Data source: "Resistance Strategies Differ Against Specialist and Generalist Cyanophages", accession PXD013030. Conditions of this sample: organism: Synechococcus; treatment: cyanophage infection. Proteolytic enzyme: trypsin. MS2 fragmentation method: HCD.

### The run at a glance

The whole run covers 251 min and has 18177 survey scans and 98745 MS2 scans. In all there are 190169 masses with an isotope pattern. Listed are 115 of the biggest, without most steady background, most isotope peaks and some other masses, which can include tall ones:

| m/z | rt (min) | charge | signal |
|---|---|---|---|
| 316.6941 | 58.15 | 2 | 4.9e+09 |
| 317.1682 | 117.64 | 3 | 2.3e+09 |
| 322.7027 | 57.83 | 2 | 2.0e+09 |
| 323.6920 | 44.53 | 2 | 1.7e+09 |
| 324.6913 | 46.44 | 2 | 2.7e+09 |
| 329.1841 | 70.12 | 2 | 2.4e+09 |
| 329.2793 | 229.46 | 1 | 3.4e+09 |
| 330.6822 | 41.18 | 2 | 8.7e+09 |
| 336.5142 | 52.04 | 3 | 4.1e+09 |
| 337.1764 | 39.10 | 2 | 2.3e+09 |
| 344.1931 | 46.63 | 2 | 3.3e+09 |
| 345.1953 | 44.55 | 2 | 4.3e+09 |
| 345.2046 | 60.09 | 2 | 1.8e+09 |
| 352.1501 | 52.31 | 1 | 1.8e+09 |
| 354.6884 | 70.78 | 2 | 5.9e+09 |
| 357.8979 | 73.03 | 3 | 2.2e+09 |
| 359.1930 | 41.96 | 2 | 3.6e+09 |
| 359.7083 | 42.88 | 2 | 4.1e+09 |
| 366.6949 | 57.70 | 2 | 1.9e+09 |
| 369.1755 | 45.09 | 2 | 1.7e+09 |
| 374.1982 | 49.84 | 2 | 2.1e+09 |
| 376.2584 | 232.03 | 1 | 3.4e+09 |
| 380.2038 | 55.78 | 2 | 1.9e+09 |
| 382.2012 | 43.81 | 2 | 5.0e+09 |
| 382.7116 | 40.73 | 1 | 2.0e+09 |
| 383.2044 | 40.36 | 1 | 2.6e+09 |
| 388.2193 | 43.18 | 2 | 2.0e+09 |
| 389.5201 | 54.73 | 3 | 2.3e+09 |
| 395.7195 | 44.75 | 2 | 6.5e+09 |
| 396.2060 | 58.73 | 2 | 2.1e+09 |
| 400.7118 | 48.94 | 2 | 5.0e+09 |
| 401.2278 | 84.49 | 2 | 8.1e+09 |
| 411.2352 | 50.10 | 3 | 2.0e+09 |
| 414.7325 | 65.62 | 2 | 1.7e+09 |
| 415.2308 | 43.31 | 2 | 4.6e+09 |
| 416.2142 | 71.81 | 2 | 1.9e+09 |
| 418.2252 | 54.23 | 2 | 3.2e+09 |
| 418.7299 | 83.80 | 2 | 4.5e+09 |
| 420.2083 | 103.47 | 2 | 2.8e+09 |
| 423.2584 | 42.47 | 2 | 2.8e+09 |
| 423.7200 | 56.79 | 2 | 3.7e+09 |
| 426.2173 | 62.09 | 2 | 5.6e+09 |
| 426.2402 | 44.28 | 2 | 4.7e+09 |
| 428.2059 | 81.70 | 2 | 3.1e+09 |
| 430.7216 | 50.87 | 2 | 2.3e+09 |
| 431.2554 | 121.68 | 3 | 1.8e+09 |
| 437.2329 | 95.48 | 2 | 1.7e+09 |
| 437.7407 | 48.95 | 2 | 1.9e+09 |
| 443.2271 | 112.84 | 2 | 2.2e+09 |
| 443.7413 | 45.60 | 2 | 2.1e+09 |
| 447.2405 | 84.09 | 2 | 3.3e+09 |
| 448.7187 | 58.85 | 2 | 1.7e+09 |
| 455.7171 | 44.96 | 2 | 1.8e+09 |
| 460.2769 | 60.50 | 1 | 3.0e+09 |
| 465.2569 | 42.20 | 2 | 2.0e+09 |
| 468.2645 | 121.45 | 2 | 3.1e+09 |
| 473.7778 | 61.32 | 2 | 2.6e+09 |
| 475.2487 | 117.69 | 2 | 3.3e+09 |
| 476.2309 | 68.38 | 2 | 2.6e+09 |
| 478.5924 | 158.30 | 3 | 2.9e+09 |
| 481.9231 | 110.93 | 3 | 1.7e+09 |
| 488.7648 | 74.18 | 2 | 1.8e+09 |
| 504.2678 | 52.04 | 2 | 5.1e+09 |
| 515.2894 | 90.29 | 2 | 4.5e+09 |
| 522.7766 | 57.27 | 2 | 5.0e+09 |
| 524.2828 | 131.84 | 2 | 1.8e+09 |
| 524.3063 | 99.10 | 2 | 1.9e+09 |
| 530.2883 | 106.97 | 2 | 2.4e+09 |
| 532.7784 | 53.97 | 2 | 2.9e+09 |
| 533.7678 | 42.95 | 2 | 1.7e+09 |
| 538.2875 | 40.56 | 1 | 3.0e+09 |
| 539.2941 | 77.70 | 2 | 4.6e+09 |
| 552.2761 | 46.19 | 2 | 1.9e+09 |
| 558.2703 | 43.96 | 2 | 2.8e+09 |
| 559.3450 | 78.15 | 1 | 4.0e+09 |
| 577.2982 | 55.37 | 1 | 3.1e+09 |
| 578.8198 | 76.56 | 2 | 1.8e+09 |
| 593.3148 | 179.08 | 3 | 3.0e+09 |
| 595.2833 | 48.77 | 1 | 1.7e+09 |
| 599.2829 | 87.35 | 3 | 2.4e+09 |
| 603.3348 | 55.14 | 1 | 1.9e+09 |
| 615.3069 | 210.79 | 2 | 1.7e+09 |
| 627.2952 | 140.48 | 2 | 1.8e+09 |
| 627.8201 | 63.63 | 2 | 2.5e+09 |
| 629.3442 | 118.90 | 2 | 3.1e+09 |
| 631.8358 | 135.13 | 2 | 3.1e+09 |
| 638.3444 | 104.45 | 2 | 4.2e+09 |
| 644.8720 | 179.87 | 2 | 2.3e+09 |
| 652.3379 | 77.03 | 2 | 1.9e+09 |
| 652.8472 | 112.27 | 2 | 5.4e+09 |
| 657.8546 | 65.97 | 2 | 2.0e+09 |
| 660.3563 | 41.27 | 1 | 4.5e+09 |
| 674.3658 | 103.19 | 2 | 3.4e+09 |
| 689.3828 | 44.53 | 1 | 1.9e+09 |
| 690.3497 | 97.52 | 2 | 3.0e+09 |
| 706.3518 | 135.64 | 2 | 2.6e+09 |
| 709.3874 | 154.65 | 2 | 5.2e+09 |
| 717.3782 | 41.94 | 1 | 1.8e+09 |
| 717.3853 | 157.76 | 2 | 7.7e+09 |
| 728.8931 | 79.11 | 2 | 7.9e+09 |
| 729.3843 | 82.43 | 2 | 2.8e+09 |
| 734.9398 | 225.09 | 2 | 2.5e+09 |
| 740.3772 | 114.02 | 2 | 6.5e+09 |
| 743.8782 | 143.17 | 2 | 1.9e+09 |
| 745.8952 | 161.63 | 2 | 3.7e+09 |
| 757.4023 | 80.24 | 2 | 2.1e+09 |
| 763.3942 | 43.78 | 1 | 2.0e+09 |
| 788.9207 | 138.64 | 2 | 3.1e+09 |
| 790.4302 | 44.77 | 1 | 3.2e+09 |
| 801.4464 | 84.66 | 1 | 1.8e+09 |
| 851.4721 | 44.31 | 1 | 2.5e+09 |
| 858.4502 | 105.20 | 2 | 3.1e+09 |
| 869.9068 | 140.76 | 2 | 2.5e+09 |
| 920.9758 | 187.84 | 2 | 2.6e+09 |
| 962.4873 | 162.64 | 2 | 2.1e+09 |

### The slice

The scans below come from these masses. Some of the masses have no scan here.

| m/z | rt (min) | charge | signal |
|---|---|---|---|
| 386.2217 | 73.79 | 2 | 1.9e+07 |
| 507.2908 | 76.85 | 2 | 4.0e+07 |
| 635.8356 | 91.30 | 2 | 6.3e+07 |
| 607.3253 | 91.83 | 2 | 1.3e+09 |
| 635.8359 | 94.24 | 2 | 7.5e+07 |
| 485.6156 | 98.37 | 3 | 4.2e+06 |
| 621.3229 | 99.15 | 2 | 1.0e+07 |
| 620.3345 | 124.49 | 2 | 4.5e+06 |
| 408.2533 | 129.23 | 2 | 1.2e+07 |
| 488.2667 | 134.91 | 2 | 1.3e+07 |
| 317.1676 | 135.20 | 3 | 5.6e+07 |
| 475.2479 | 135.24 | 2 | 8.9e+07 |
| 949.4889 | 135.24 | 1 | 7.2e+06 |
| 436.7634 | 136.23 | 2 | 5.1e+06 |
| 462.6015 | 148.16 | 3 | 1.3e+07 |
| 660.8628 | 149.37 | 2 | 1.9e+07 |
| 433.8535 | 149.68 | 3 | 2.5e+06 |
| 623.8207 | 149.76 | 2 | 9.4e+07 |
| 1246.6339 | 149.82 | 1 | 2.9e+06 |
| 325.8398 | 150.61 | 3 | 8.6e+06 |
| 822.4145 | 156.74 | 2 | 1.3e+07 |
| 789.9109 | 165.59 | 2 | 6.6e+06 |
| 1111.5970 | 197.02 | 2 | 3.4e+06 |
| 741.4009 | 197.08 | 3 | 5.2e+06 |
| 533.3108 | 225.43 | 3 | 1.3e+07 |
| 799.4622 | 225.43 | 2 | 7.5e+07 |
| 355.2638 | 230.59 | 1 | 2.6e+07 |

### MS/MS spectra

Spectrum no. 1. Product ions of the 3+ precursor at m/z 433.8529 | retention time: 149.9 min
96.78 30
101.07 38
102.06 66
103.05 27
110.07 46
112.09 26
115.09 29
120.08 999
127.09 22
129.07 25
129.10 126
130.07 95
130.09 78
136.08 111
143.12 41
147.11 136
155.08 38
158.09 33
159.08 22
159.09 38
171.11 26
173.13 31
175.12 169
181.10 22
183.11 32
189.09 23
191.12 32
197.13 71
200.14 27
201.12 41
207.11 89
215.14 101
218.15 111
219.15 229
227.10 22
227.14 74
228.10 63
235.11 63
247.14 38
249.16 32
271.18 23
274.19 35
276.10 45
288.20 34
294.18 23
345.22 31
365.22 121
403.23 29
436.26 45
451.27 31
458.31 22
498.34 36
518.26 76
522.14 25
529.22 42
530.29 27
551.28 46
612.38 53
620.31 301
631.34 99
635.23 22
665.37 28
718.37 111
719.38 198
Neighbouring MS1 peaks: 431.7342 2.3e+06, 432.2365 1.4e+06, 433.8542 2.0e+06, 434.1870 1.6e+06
Best match: ELPELNDAFAK with an iron(III) ion in place of three protons (+52.911 Da); the site is not settled
Probability correct: 0.90
Assignments:
ion	m/z
a1	102.06
immonium F	120.08
y1-18	129.10
y1-17	130.09
y1	147.11
y3^2	183.11
y2-18	200.14
y2-17	201.12
a2	215.14
y2	218.15
y3	365.22
y4	436.26
b4	522.14
y5	551.28

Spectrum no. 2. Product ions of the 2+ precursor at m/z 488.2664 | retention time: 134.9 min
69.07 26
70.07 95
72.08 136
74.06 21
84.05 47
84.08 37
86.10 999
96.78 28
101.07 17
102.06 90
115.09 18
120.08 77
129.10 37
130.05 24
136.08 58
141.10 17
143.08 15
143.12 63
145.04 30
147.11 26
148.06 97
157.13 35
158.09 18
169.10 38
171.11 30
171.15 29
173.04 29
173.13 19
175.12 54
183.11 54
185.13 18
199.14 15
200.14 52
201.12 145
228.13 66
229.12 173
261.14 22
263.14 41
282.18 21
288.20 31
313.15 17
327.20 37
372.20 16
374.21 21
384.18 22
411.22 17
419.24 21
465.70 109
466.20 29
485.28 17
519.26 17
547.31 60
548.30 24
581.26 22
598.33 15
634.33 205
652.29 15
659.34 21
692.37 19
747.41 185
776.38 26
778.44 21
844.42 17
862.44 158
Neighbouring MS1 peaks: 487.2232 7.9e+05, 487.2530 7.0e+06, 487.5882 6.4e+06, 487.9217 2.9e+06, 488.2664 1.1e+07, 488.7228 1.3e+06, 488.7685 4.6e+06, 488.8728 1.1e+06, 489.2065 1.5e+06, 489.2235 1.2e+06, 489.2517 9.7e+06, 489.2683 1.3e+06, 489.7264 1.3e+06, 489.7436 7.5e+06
Best match: IDLSQRPF
Probability correct: 0.99
Assignments:
ion	m/z
immonium P	70.07
immonium Q-17	84.05
immonium L/I	86.10
immonium Q	101.07
immonium F	120.08
a2	201.12
b2	229.12
y2	263.14
int SQR	372.20
y6^2	374.21
b4-18	411.22
y3	419.24
int LSQR	485.28
y5	634.33
y6	747.41
y7-18	844.42
y7	862.44

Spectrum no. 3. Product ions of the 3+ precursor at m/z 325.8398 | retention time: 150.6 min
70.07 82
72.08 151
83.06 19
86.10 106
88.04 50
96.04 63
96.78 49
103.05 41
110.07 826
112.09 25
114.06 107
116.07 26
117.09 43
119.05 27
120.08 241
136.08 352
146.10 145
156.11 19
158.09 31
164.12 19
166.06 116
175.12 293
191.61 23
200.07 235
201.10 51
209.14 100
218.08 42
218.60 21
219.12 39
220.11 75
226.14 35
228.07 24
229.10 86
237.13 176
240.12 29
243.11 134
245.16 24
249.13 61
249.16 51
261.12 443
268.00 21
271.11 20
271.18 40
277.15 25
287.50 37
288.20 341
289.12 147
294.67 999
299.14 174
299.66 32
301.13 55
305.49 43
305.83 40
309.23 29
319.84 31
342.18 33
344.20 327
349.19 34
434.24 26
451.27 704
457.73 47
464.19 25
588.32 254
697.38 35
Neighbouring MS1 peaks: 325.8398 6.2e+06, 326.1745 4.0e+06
Best match: (+26.02)-DFVHYLR
Probability correct: 0.80
Assignments:
ion	m/z
immonium V	72.08
immonium L/I	86.10
immonium D	88.04
immonium H	110.07
immonium R-17	112.09
a1	114.06
immonium F	120.08
immonium Y	136.08
y1-17	158.09
y1	175.12
int VH-28	209.14
y3^2	226.14
int VH	237.13
int YL-28	249.16
a2	261.12
b2-18	271.11
y2-17	271.18
int YL	277.15
y2	288.20
b2	289.12
y4^2	294.67
int HY	301.13
prec-18^3	319.84
y5^2	344.20
y3-17	434.24
y3	451.27
y4	588.32

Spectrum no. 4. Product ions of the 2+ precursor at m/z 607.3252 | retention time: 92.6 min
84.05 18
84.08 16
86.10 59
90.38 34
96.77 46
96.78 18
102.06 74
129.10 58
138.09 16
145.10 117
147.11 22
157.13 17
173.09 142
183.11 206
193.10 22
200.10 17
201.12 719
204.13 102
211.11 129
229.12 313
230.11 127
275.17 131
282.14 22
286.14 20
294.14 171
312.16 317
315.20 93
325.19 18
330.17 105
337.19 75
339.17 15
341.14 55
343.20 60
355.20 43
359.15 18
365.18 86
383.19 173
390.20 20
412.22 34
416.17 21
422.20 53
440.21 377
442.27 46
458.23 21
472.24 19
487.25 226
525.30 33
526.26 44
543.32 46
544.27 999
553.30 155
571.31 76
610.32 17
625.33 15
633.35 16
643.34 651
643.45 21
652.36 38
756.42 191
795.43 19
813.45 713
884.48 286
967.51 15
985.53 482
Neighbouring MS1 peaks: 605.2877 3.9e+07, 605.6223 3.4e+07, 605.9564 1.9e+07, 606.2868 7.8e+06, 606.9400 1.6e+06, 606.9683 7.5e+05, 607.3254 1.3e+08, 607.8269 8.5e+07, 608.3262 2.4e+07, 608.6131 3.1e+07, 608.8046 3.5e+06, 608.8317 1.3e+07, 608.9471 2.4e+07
Best match: EVTAGLVGPDAGK
Probability correct: 0.99
Assignments:
ion	m/z
immonium E-18	84.05
immonium K-17	84.08
immonium L/I	86.10
a1	102.06
y1-18	129.10
int TA-28	145.10
y1	147.11
int TA	173.09
a2	201.12
y2	204.13
b2-18	211.11
b2	229.12
int TAG	230.11
y3	275.17
b3-18	312.16
b3	330.17
int GPDA	341.14
int TAGL	343.20
b4-18	383.19
y4	390.20
b5-18	440.21
b5	458.23
y5	487.25
y6-18	526.26
a6	543.32
y6	544.27
b6-18	553.30
b6	571.31
y7-18	625.33
y7	643.34
b7-18	652.36
y8	756.42
y9-18	795.43
y9	813.45
y10	884.48
y11	985.53

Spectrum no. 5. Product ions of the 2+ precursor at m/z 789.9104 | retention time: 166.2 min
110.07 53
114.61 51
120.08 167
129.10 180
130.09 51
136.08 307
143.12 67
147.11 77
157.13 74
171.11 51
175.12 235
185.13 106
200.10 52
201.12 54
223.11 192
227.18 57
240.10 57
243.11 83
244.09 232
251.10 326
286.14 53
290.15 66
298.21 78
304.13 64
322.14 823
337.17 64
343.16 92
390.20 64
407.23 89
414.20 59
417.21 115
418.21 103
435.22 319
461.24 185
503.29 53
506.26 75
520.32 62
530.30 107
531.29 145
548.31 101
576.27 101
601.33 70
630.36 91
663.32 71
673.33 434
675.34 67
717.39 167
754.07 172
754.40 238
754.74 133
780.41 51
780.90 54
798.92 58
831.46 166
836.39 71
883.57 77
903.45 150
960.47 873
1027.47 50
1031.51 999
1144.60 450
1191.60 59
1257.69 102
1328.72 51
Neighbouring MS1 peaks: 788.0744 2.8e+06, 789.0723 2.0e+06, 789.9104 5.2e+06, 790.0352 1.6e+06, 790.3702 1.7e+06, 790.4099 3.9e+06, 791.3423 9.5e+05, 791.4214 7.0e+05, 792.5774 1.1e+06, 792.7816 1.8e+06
Best match: no confident match

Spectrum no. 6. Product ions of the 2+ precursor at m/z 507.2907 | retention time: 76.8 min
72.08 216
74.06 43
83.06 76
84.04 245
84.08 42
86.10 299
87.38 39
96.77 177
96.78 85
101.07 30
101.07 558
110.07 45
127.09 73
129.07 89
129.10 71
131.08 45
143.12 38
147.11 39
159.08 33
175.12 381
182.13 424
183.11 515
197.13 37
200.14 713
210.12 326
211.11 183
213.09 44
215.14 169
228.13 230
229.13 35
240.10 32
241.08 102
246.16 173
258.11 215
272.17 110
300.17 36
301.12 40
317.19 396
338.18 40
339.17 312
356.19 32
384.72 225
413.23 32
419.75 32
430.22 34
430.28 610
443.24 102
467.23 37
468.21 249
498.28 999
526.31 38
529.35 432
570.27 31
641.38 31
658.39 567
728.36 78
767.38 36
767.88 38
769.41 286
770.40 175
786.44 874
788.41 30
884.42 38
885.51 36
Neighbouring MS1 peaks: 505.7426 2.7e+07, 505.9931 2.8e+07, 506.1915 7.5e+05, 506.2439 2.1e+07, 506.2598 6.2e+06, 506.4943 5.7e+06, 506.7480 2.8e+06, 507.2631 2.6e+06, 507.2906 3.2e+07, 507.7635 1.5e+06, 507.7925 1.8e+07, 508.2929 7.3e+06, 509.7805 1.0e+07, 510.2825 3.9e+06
Best match: QVQEVLAAR
Probability correct: 0.99
Assignments:
ion	m/z
immonium V	72.08
immonium E-18	84.04
immonium L/I	86.10
a1	101.07
y1	175.12
a2	200.14
b2-18	210.12
b2-17	211.11
b2	228.13
y2-17	229.13
int QE-18	240.10
y2	246.16
int QE	258.11
y3-17	300.17
y3	317.19
b3-18	338.18
b3-17	339.17
b3	356.19
y7-18^2	384.72
y4	430.28
b4-18	467.23
b4-17	468.21
prec-18^2	498.28
y5	529.35
y6	658.39
y7	786.44
y8	885.51

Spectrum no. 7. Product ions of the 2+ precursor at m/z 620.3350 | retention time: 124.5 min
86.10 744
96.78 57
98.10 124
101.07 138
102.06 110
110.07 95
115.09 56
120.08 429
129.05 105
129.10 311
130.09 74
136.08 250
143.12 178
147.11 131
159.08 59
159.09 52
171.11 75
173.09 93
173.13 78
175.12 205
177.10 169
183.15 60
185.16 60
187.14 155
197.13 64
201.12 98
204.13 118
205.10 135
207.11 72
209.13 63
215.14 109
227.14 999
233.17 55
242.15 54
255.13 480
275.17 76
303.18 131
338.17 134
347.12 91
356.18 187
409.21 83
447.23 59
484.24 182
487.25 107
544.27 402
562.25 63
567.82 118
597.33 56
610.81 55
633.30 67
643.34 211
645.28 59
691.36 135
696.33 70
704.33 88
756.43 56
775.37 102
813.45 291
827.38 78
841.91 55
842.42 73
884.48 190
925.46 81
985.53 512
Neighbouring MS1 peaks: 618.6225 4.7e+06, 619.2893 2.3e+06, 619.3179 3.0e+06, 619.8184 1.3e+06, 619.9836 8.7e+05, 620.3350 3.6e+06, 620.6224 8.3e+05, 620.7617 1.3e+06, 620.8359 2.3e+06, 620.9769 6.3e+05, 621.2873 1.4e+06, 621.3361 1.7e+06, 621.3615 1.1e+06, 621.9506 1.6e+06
Against scan 4, this peptide measures about 26.02 Da heavier. The peaks in common include that scan's y3, y5, y6, y7, y8, y9, y10 and y11. Moved by the same mass: that scan's b2 to 255.13, b3 to 356.18, b5 to 484.24, b6 to 597.33.
Best match: (+26.02)-EVTAGLVGPDAGK
Probability correct: 0.90
Assignments:
ion	m/z
immonium L/I	86.10
immonium E	102.06
y1-18	129.10
y1-17	130.09
int GL-28	143.12
y1	147.11
int GL	171.11
int TA	173.09
int VT-28	173.13
int VT	201.12
y2	204.13
a2	227.14
int AGL	242.15
b2	255.13
y3	275.17
b3-18	338.17
b3	356.18
b4-18	409.21
b5	484.24
y5	487.25
y6	544.27
b6	597.33
y7	643.34
y8	756.43
y9	813.45
y10	884.48
y11	985.53

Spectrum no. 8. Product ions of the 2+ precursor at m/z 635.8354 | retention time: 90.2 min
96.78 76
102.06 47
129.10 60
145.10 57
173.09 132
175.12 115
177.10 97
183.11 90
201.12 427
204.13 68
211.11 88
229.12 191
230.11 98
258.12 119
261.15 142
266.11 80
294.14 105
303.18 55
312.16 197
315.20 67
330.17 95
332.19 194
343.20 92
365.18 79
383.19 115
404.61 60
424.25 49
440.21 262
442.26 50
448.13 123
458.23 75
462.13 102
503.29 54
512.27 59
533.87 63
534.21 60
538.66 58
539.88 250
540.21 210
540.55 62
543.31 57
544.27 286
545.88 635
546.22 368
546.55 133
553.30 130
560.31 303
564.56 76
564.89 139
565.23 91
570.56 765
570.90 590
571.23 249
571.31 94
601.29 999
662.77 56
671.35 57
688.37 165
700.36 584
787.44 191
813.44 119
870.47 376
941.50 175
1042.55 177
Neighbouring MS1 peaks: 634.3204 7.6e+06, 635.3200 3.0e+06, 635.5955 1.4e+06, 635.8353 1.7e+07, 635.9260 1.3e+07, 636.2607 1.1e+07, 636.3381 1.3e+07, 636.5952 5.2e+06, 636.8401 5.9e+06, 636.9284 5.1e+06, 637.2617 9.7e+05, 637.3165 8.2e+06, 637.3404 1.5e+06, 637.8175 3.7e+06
Best match: none found

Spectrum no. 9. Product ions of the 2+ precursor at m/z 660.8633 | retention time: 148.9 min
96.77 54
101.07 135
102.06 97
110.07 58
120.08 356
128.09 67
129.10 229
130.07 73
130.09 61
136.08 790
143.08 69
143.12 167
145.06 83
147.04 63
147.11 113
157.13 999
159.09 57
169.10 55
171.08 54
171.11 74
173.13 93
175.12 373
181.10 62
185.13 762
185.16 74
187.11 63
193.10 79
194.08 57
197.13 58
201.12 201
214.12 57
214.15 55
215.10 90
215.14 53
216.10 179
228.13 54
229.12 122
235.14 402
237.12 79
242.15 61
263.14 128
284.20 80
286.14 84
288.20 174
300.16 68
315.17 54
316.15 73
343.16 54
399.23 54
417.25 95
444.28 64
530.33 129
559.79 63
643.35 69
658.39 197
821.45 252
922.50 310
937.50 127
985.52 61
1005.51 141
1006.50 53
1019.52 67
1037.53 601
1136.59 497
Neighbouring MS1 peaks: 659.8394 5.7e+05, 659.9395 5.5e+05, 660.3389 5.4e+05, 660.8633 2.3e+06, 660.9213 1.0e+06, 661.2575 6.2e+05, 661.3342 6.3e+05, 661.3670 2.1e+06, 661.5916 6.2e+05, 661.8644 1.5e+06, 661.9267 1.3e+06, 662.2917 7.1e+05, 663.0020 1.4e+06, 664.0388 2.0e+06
Best match: AIVDTYQLEIR
Probability correct: 0.99
Assignments:
ion	m/z
immonium Q	101.07
immonium E	102.06
immonium Y	136.08
a2	157.13
y1	175.12
b2	185.13
int VD-28	187.11
int QL-28	214.15
int VD	215.10
int QL	242.15
b3	284.20
y2	288.20
int VDT	316.15
b4	399.23
y3	417.25
y4	530.33
y9-18^2	559.79
y5	658.39
y6	821.45
y7	922.50
y8-18	1019.52
y8	1037.53
y9	1136.59

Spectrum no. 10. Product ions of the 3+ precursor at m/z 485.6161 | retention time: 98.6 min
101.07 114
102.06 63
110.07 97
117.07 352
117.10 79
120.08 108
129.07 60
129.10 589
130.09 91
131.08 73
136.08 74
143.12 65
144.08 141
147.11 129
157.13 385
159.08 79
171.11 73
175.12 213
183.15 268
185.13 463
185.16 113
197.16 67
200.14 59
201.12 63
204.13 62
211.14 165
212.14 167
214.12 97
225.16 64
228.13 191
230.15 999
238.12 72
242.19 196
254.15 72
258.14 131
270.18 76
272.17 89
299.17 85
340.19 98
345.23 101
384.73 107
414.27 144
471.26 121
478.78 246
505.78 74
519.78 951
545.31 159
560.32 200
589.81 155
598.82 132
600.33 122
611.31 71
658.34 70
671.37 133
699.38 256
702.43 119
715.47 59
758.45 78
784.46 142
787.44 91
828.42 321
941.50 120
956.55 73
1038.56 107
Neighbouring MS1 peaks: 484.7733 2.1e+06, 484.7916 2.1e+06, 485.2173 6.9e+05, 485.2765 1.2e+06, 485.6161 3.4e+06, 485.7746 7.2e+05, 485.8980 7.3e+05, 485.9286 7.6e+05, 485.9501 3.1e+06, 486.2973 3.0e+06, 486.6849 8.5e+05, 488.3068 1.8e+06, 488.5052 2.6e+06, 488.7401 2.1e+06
Best match: VQLSAPTTSLK(+57.02)PR
Probability correct: 0.35
Assignments:
ion	m/z
immonium Q	101.07
y1	175.12
a2	200.14
b2	228.13
y2	272.17
y8^2	478.78
y9-17^2	505.78
y6	758.45
y8	956.55

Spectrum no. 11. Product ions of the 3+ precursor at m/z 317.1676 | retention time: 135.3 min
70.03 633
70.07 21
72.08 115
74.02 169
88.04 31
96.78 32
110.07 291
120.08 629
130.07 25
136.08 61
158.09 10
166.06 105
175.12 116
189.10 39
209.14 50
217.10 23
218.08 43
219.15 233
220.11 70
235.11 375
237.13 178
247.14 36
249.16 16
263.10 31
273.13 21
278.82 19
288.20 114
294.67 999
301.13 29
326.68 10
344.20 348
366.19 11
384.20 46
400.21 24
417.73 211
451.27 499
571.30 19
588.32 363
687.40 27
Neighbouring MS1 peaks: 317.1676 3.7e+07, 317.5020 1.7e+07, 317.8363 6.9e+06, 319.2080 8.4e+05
Best match: DFVHYLR
Probability correct: 0.99
Assignments:
ion	m/z
immonium V	72.08
a1	88.04
immonium H	110.07
immonium F	120.08
immonium Y	136.08
y1-17	158.09
y1	175.12
int VH-28	209.14
int FV-28	219.15
a2	235.11
int VH	237.13
int FV	247.14
b2	263.10
int HY-28	273.13
y6^3	278.82
y2	288.20
y4^2	294.67
int HY	301.13
y5^2	344.20
int FVH	384.20
y6^2	417.73
y3	451.27
y4-17	571.30
y4	588.32
y5	687.40

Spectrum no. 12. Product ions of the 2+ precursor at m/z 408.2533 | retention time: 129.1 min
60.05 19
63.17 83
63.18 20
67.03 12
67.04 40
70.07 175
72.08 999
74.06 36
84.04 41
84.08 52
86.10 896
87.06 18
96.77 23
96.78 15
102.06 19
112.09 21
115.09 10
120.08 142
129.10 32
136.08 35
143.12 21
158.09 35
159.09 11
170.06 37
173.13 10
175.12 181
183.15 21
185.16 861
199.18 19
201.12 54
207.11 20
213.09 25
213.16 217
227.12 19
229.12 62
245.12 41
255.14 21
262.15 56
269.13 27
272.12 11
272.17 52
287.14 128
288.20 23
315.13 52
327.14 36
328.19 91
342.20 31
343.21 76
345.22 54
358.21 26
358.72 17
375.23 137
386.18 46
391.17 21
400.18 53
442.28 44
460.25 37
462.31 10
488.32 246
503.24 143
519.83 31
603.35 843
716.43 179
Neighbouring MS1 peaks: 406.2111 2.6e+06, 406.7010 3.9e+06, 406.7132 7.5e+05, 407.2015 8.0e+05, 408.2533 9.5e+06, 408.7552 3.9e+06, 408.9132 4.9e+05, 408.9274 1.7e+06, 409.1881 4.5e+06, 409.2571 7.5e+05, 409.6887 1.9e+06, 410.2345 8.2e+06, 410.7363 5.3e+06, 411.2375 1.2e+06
Best match: VLDLLSR
Probability correct: 0.99
Assignments:
ion	m/z
immonium S	60.05
immonium V	72.08
immonium L/I	86.10
immonium R-17	112.09
y1-17	158.09
int LS-28	173.13
y1	175.12
a2	185.16
int LS	201.12
b2	213.16
int LD	229.12
y2-17	245.12
y2	262.15
b3	328.19
int LDL	342.20
y3-17	358.21
y6^2	358.72
y3	375.23
y4	488.32
y5	603.35
y6	716.43

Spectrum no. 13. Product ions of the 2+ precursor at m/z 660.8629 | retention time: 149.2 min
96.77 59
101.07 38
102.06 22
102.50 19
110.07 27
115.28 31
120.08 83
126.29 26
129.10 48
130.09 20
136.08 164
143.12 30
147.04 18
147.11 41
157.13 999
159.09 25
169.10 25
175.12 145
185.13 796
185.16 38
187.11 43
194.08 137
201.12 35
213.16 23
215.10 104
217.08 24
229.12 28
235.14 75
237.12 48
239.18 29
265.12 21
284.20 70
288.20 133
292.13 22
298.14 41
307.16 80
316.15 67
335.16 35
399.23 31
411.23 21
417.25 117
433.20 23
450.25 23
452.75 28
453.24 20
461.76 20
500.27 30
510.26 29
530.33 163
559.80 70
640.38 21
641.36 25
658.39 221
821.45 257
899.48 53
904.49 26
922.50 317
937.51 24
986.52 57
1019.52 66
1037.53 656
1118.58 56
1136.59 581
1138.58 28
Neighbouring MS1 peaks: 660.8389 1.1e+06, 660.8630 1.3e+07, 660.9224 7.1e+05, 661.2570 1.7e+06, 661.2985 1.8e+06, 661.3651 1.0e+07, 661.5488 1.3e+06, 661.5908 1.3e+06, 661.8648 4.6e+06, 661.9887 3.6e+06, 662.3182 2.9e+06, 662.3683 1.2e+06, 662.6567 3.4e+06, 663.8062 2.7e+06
Same precursor as scan 9 and at about the same time. Recurring here: that scan's y2, y3, y4, y5, y6, y7, y8 and y9.
Best match: AIVDTYQLEIR
Probability correct: 0.99
Assignments:
ion	m/z
immonium Q	101.07
immonium E	102.06
immonium Y	136.08
a2	157.13
y1	175.12
b2	185.13
int IV-28	185.16
int VD-28	187.11
int IV	213.16
int VD	215.10
int DT	217.08
int TY-28	237.12
int TY	265.12
b3	284.20
y2	288.20
int YQ	292.13
int VDT-18	298.14
int VDT	316.15
b4	399.23
y6^2	411.23
y3	417.25
y7-18^2	452.75
y7-17^2	453.24
y7^2	461.76
b5	500.27
y8-18^2	510.26
y4	530.33
y9-18^2	559.80
y5-18	640.38
y5-17	641.36
y5	658.39
y6	821.45
y7	922.50
y8-18	1019.52
y8	1037.53
y9-18	1118.58
y9	1136.59

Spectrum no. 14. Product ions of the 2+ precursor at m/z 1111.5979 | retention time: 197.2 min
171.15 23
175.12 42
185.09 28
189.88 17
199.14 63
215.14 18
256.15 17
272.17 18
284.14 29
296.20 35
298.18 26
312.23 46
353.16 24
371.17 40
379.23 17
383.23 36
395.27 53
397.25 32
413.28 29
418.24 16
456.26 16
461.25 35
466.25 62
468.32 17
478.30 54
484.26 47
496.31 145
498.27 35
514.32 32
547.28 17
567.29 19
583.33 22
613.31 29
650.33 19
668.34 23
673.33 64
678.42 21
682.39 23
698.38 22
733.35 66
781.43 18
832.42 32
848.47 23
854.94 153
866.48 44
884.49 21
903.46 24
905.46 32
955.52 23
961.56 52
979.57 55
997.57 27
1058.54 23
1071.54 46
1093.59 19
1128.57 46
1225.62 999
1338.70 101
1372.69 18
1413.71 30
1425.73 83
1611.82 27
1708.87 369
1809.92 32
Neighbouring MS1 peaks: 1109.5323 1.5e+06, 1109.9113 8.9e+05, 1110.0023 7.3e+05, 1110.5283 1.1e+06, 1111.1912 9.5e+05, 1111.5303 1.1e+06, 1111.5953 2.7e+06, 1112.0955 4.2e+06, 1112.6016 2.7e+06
Best match: VVLTTPWSLPGPAAVGEEATAR
Probability correct: 0.99
Assignments:
ion	m/z
a2	171.15
y1	175.12
b2	199.14
int LT	215.14
int PW-28	256.15
int PW	284.14
int SLP	298.18
b3	312.23
int PWS-18	353.16
int PWS	371.17
b4-18	395.27
b4	413.28
y4	418.24
int PWSL	484.26
b5-18	496.31
b5	514.32
y5	547.28
y13^2	613.31
y7	733.35
y8	832.42
y17^2	854.94
b8-18	866.48
b8	884.49
y9	903.46
y18^2	905.46
b9-18	979.57
b9	997.57
y11	1071.54
y12	1128.57
y13	1225.62
y14	1338.70
y15	1425.73
y16	1611.82
y17	1708.87
y18	1809.92

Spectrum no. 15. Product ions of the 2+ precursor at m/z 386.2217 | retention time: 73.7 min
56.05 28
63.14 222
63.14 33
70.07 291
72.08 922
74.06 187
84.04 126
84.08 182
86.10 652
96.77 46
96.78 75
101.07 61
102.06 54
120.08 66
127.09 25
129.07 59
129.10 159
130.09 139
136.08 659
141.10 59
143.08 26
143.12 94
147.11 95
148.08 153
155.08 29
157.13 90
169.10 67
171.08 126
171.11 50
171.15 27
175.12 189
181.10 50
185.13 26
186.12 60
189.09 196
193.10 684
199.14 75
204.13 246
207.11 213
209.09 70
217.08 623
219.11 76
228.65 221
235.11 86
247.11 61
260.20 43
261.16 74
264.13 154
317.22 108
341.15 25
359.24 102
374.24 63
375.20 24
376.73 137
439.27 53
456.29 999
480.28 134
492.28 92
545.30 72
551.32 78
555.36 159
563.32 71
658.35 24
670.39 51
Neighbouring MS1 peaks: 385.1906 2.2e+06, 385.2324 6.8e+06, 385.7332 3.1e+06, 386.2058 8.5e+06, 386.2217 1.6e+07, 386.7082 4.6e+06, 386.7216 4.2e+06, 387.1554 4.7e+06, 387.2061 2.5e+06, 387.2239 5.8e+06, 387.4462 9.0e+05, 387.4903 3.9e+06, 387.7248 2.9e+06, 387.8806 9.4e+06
Best match: TDVPAIR
Probability correct: 0.99
Assignments:
ion	m/z
immonium P	70.07
immonium V	72.08
a1	74.06
immonium L/I	86.10
int PA-28	141.10
int AI-28	157.13
int PA	169.10
y1	175.12
int AI	185.13
a2	189.09
b2	217.08
y4^2	228.65
y3	359.24
y4-17	439.27
y4	456.29
y5	555.36
y6	670.39

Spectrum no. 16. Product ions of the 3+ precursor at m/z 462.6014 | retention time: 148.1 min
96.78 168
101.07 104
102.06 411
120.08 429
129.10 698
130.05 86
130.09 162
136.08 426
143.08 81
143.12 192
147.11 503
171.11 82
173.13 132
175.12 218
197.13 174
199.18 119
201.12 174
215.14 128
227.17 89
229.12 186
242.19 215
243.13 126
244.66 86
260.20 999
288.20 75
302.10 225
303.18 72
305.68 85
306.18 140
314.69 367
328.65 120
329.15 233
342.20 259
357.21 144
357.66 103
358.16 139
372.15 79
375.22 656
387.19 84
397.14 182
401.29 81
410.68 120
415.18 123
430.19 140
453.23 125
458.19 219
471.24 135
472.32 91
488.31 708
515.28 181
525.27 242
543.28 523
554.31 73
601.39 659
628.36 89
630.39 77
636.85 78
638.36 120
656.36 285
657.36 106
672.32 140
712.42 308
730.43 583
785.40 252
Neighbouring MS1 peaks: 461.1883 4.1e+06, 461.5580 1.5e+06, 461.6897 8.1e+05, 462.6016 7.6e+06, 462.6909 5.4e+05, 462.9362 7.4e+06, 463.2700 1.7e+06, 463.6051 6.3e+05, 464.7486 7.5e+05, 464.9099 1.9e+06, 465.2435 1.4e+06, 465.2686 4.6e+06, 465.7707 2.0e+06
Best match: IKDEGIELIDLK
Probability correct: 0.99
Assignments:
ion	m/z
immonium E	102.06
y1-18	129.10
y1-17	130.09
int GI-28	143.12
y1	147.11
int GI	171.11
int LI-28	199.18
int ID-28	201.12
int IE-28	215.14
int LI	227.17
int ID	229.12
b2	242.19
int IE	243.13
y4^2	244.66
y2	260.20
int DEG	302.10
int LID	342.20
b3	357.21
y3	375.22
int DEGI	415.18
int KDEG	430.19
int ELID	471.24
y4	488.31
a5	515.28
b5-18	525.27
b5	543.28
y5	601.39
y11^2	636.85
b6-18	638.36
b6	656.36
y6-18	712.42
y6	730.43
b7	785.40

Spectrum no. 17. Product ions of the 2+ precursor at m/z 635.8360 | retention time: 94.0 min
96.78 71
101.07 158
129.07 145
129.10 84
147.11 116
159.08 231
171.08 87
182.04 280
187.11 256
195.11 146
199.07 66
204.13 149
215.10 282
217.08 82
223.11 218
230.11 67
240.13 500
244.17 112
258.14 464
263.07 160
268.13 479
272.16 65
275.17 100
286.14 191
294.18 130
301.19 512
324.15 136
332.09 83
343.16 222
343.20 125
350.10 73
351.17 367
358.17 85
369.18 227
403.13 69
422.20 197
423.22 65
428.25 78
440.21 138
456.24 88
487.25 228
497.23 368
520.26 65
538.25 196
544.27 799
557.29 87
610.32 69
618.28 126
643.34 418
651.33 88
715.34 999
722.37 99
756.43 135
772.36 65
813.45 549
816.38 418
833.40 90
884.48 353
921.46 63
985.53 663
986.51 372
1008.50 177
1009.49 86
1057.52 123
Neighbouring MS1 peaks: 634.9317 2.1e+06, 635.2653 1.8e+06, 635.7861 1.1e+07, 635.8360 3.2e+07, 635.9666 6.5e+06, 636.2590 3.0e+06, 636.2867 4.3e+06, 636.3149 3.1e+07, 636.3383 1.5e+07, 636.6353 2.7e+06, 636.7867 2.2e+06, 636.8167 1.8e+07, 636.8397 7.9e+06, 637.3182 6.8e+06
Best match: E(+57.02)VTAGLVGPDAGK
Probability correct: 0.40
Other candidates: (+57.02)-EVTAGLVGPDAGK (prob. 0.20)
Too few site-determining ions to place the modification firmly.
Assignments for the leading candidate:
ion	m/z
int AG-28	101.07
int AG	129.07
y1-18	129.10
y1	147.11
a1	159.08
y2-17	187.11
y2	204.13
int TAG	230.11
a2	258.14
b2-18	268.13
int VTA	272.16
y3	275.17
b2	286.14
int TAGL	343.20
b3-18	369.18
b4-18	440.21
y5	487.25
b5-18	497.23
y6	544.27
b6-18	610.32
y7	643.34
y8	756.43
y9	813.45
y10	884.48
y11	985.53

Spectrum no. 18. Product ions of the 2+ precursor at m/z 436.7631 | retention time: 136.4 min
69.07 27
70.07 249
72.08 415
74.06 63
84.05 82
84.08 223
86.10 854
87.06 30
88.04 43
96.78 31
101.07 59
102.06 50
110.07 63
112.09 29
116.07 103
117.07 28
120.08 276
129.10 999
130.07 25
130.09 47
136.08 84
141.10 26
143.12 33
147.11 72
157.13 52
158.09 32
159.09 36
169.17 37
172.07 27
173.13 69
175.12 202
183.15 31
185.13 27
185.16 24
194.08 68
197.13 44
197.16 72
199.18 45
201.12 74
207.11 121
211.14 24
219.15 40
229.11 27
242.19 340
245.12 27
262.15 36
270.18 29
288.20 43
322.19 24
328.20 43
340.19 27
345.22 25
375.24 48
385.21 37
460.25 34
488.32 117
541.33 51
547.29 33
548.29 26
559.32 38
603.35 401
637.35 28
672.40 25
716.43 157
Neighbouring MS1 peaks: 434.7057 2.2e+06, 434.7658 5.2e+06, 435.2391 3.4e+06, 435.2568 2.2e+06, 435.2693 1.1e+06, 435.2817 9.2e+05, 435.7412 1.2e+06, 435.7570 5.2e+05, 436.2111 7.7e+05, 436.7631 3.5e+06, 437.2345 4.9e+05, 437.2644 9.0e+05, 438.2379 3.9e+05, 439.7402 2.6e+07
Against scan 12, this peptide measures about 57.02 Da heavier. The peaks in common include that scan's y1, y2, y3, y4, y5 and y6. Shifted by that mass: scan 12's b2 to 270.18, b3 to 385.21.
Best match: (+57.02)-VLDLLSR
Probability correct: 0.85
Assignments:
ion	m/z
immonium V	72.08
immonium L/I	86.10
immonium D	88.04
immonium R-17	112.09
a1	129.10
y1-17	158.09
int LS-28	173.13
y1	175.12
int LS	201.12
a2	242.19
y2-17	245.12
y2	262.15
b2	270.18
y3	375.24
b3	385.21
y4	488.32
y5	603.35
y6	716.43

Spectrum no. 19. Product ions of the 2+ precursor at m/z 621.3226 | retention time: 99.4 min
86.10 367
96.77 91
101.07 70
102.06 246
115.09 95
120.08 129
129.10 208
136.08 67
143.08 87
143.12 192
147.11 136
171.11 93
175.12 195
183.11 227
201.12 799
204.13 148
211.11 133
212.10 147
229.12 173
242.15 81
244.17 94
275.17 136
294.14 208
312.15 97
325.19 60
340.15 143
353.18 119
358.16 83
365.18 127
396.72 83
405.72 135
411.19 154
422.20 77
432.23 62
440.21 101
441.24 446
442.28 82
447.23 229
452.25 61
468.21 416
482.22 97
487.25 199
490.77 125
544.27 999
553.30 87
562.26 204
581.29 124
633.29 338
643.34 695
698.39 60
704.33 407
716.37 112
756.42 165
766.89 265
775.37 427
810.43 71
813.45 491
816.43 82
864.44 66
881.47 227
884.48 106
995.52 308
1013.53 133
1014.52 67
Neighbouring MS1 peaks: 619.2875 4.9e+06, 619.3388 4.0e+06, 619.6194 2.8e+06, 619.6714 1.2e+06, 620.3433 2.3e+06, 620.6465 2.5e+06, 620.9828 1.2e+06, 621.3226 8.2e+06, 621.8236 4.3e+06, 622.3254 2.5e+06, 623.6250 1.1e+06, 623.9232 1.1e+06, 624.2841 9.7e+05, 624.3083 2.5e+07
Relative to scan 4, this peptide measures about 27.99 Da heavier. Shared peaks include scan 4's y2, y3, y5, y6, y7, y8, y9 and y10. Moved by the same mass: scan 4's b3 to 358.16, y11 to 1013.53.
Best match: EVT(+27.99)AGLVGPDAGK
Probability correct: 0.90
Assignments:
ion	m/z
immonium L/I	86.10
a1	102.06
y1-18	129.10
int GL-28	143.12
y1	147.11
int GL	171.11
a2	201.12
y2	204.13
b2-18	211.11
b2	229.12
int AGL	242.15
y3	275.17
b3-18	340.15
b3	358.16
b4-18	411.19
b5-18	468.21
y5	487.25
y6	544.27
b6-18	581.29
y7	643.34
y8	756.42
y9	813.45
y10	884.48
y11-18	995.52
y11	1013.53

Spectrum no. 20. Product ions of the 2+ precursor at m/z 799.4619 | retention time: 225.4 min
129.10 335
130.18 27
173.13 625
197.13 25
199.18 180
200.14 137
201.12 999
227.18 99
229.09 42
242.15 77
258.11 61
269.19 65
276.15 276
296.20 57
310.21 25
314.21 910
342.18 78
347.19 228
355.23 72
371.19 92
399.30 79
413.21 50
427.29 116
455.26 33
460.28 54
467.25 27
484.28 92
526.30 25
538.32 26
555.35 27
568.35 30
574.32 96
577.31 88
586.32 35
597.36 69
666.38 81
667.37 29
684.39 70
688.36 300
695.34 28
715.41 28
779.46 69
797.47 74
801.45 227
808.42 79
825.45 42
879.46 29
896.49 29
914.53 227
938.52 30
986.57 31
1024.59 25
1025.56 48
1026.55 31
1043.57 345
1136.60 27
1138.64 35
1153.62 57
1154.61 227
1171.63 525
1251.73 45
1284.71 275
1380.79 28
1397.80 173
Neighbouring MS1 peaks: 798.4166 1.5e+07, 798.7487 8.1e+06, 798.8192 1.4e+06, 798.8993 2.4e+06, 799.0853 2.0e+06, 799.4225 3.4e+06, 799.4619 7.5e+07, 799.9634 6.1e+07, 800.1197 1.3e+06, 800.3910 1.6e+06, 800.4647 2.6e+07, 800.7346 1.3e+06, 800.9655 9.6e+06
Best match: TVLIQELINNIAKE
Probability correct: 0.99
Assignments:
ion	m/z
a2	173.13
int LI-28	199.18
int AK	200.14
b2	201.12
int LI	227.18
int NN	229.09
int IQ	242.15
int QE	258.11
y2	276.15
b3-18	296.20
b3	314.21
int INN	342.18
y3	347.19
int LIQ	355.23
int IQE	371.19
a4	399.30
int NNIA	413.21
b4	427.29
int LINN	455.26
y4	460.28
int LIQE	484.28
b5-17	538.32
b5	555.35
y5	574.32
y10-18^2	577.31
y10^2	586.32
b6-18	666.38
b6	684.39
y6	688.36
b7-18	779.46
b7	797.47
y7	801.45
y8	914.53
y9-18	1025.56
y9-17	1026.55
y9	1043.57
b10	1138.64
y10-18	1153.62
y10-17	1154.61
y10	1171.63
b11	1251.73
y11	1284.71
y12	1397.80

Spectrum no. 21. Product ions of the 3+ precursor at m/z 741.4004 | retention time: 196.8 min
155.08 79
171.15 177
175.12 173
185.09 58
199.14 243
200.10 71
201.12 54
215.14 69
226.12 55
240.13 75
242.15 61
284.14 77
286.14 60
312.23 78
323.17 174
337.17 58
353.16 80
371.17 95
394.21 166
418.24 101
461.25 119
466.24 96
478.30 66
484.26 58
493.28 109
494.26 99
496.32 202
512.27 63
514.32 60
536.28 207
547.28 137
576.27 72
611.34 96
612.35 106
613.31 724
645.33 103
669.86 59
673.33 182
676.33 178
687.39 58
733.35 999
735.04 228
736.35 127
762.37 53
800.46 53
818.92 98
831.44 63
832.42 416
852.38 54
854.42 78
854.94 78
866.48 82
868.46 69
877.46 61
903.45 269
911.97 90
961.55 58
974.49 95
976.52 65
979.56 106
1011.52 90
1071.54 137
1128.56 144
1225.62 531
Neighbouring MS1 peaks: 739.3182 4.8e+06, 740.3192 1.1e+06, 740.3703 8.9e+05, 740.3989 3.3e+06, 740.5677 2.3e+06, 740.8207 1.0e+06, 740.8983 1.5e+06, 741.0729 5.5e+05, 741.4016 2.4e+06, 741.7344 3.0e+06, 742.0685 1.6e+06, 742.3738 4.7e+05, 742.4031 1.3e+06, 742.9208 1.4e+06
The same neutral mass as scan 14, in a different charge state and at about the same time. Shared peaks include scan 14's y7, y8, y9, y11, y12, y13, y13^2 and y17^2.
Best match: VVLTTPWSLPGPAAVGEEATAR
Probability correct: 0.99
Assignments:
ion	m/z
int PG	155.08
a2	171.15
y1	175.12
b2	199.14
int SL	201.12
int LT	215.14
int GPA	226.12
int PAA	240.13
int AAV	242.15
int PW	284.14
int VGE	286.14
b3	312.23
int PGPA	323.17
int PWS-18	353.16
int PWS	371.17
int PGPAA	394.21
y4	418.24
int PWSL	484.26
int PGPAAV	493.28
b5-18	496.32
b5	514.32
y11^2	536.28
y5	547.28
y13^2	613.31
y14^2	669.86
y6	676.33
y7	733.35
y8	832.42
y17^2	854.94
b8-18	866.48
y9	903.45
y10	974.49
b9-18	979.56
y11	1071.54
y12	1128.56
y13	1225.62

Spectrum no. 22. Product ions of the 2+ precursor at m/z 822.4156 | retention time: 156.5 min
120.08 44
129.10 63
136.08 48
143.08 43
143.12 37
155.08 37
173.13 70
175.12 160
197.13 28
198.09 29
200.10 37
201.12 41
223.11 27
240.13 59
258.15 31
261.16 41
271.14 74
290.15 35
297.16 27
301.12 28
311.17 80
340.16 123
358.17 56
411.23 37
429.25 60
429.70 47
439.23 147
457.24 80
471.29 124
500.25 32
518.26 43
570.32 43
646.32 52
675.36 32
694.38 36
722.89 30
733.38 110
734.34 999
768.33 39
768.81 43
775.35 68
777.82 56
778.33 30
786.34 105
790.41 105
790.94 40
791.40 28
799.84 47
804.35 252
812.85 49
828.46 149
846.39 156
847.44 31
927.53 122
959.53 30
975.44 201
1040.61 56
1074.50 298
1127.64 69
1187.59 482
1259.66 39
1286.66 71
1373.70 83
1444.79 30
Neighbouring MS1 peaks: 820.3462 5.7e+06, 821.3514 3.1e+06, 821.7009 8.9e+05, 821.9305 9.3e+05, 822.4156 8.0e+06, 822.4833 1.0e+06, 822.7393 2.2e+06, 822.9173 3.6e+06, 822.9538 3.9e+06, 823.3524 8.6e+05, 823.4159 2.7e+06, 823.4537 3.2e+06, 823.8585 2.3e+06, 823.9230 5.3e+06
Best match: AAQSVIVEAEQEVDR
Probability correct: 0.99
Assignments:
ion	m/z
b2	143.08
y1	175.12
b3	271.14
y2	290.15
b4-18	340.16
b4	358.17
a5	429.25
b5-18	439.23
b5	457.24
y4-18	500.25
y4	518.26
b6	570.32
y5	646.32
y6	775.35
y7	846.39
y8	975.44
y9	1074.50
y10	1187.59
y11	1286.66
y12	1373.70

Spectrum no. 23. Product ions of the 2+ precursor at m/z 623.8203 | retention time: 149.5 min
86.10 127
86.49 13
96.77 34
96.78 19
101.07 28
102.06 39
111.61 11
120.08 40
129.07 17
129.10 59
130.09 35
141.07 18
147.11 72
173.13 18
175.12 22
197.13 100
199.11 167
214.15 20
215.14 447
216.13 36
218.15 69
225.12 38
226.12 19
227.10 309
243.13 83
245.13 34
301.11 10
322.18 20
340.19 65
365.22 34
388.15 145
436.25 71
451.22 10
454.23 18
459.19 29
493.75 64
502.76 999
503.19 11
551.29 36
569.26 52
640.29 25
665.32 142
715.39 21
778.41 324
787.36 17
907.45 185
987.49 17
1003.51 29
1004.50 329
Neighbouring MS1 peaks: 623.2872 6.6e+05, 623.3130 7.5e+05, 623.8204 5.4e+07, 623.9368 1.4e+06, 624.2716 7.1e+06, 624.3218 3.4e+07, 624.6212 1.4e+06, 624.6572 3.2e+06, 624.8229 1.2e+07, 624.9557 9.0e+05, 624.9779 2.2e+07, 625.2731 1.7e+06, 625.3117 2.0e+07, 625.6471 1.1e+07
Compared with scan 1, this peptide measures about 52.91 Da lighter. Shared peaks include scan 1's y1, y2, y3, y4 and y5.
Best match: ELPELNDAFAK
Probability correct: 0.99
Assignments:
ion	m/z
immonium L/I	86.10
a1	102.06
immonium F	120.08
y1-18	129.10
y1-17	130.09
y1	147.11
int PE-28	199.11
a2	215.14
y2	218.15
b2-18	225.12
int PE	227.10
b2	243.13
int NDA	301.11
b3-18	322.18
b3	340.19
y3	365.22
y4	436.25
b4-18	451.22
y8^2	454.23
y9-18^2	493.75
y9^2	502.76
y5	551.29
int PELND	569.26
int PELNDA	640.29
y6	665.32
y7	778.41
y8	907.45
y9-17	987.49
y9	1004.50

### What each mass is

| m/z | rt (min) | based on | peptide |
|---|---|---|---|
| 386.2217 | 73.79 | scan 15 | TDVPAIR |
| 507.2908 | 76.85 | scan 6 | QVQEVLAAR |
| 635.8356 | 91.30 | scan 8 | unknown |
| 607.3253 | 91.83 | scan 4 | EVTAGLVGPDAGK |
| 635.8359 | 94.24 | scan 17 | E(+57.02)VTAGLVGPDAGK (only a guess) |
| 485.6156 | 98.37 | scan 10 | VQLSAPTTSLK(+57.02)PR (only a guess) |
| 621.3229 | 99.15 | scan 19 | EVT(+27.99)AGLVGPDAGK |
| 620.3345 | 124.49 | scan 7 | (+26.02)-EVTAGLVGPDAGK |
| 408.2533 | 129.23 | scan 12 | VLDLLSR |
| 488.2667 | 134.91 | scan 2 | IDLSQRPF |
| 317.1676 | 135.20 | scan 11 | DFVHYLR |
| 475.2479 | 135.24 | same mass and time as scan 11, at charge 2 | DFVHYLR |
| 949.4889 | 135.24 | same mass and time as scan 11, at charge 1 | DFVHYLR |
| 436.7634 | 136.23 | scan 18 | (+57.02)-VLDLLSR |
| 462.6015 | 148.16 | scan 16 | IKDEGIELIDLK |
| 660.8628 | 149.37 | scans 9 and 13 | AIVDTYQLEIR |
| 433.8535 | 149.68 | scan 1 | ELPELNDAFAK with an iron(III) ion in place of three protons (+52.911 Da) (unlocalised) |
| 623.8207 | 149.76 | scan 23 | ELPELNDAFAK |
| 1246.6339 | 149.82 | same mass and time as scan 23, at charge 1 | ELPELNDAFAK |
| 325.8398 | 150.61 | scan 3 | (+26.02)-DFVHYLR (uncertain) |
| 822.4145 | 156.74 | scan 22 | AAQSVIVEAEQEVDR |
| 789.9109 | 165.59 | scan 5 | unknown |
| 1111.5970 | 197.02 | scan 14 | VVLTTPWSLPGPAAVGEEATAR |
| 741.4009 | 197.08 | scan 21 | VVLTTPWSLPGPAAVGEEATAR |
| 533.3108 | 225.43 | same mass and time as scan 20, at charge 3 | TVLIQELINNIAKE |
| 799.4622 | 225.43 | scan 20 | TVLIQELINNIAKE |
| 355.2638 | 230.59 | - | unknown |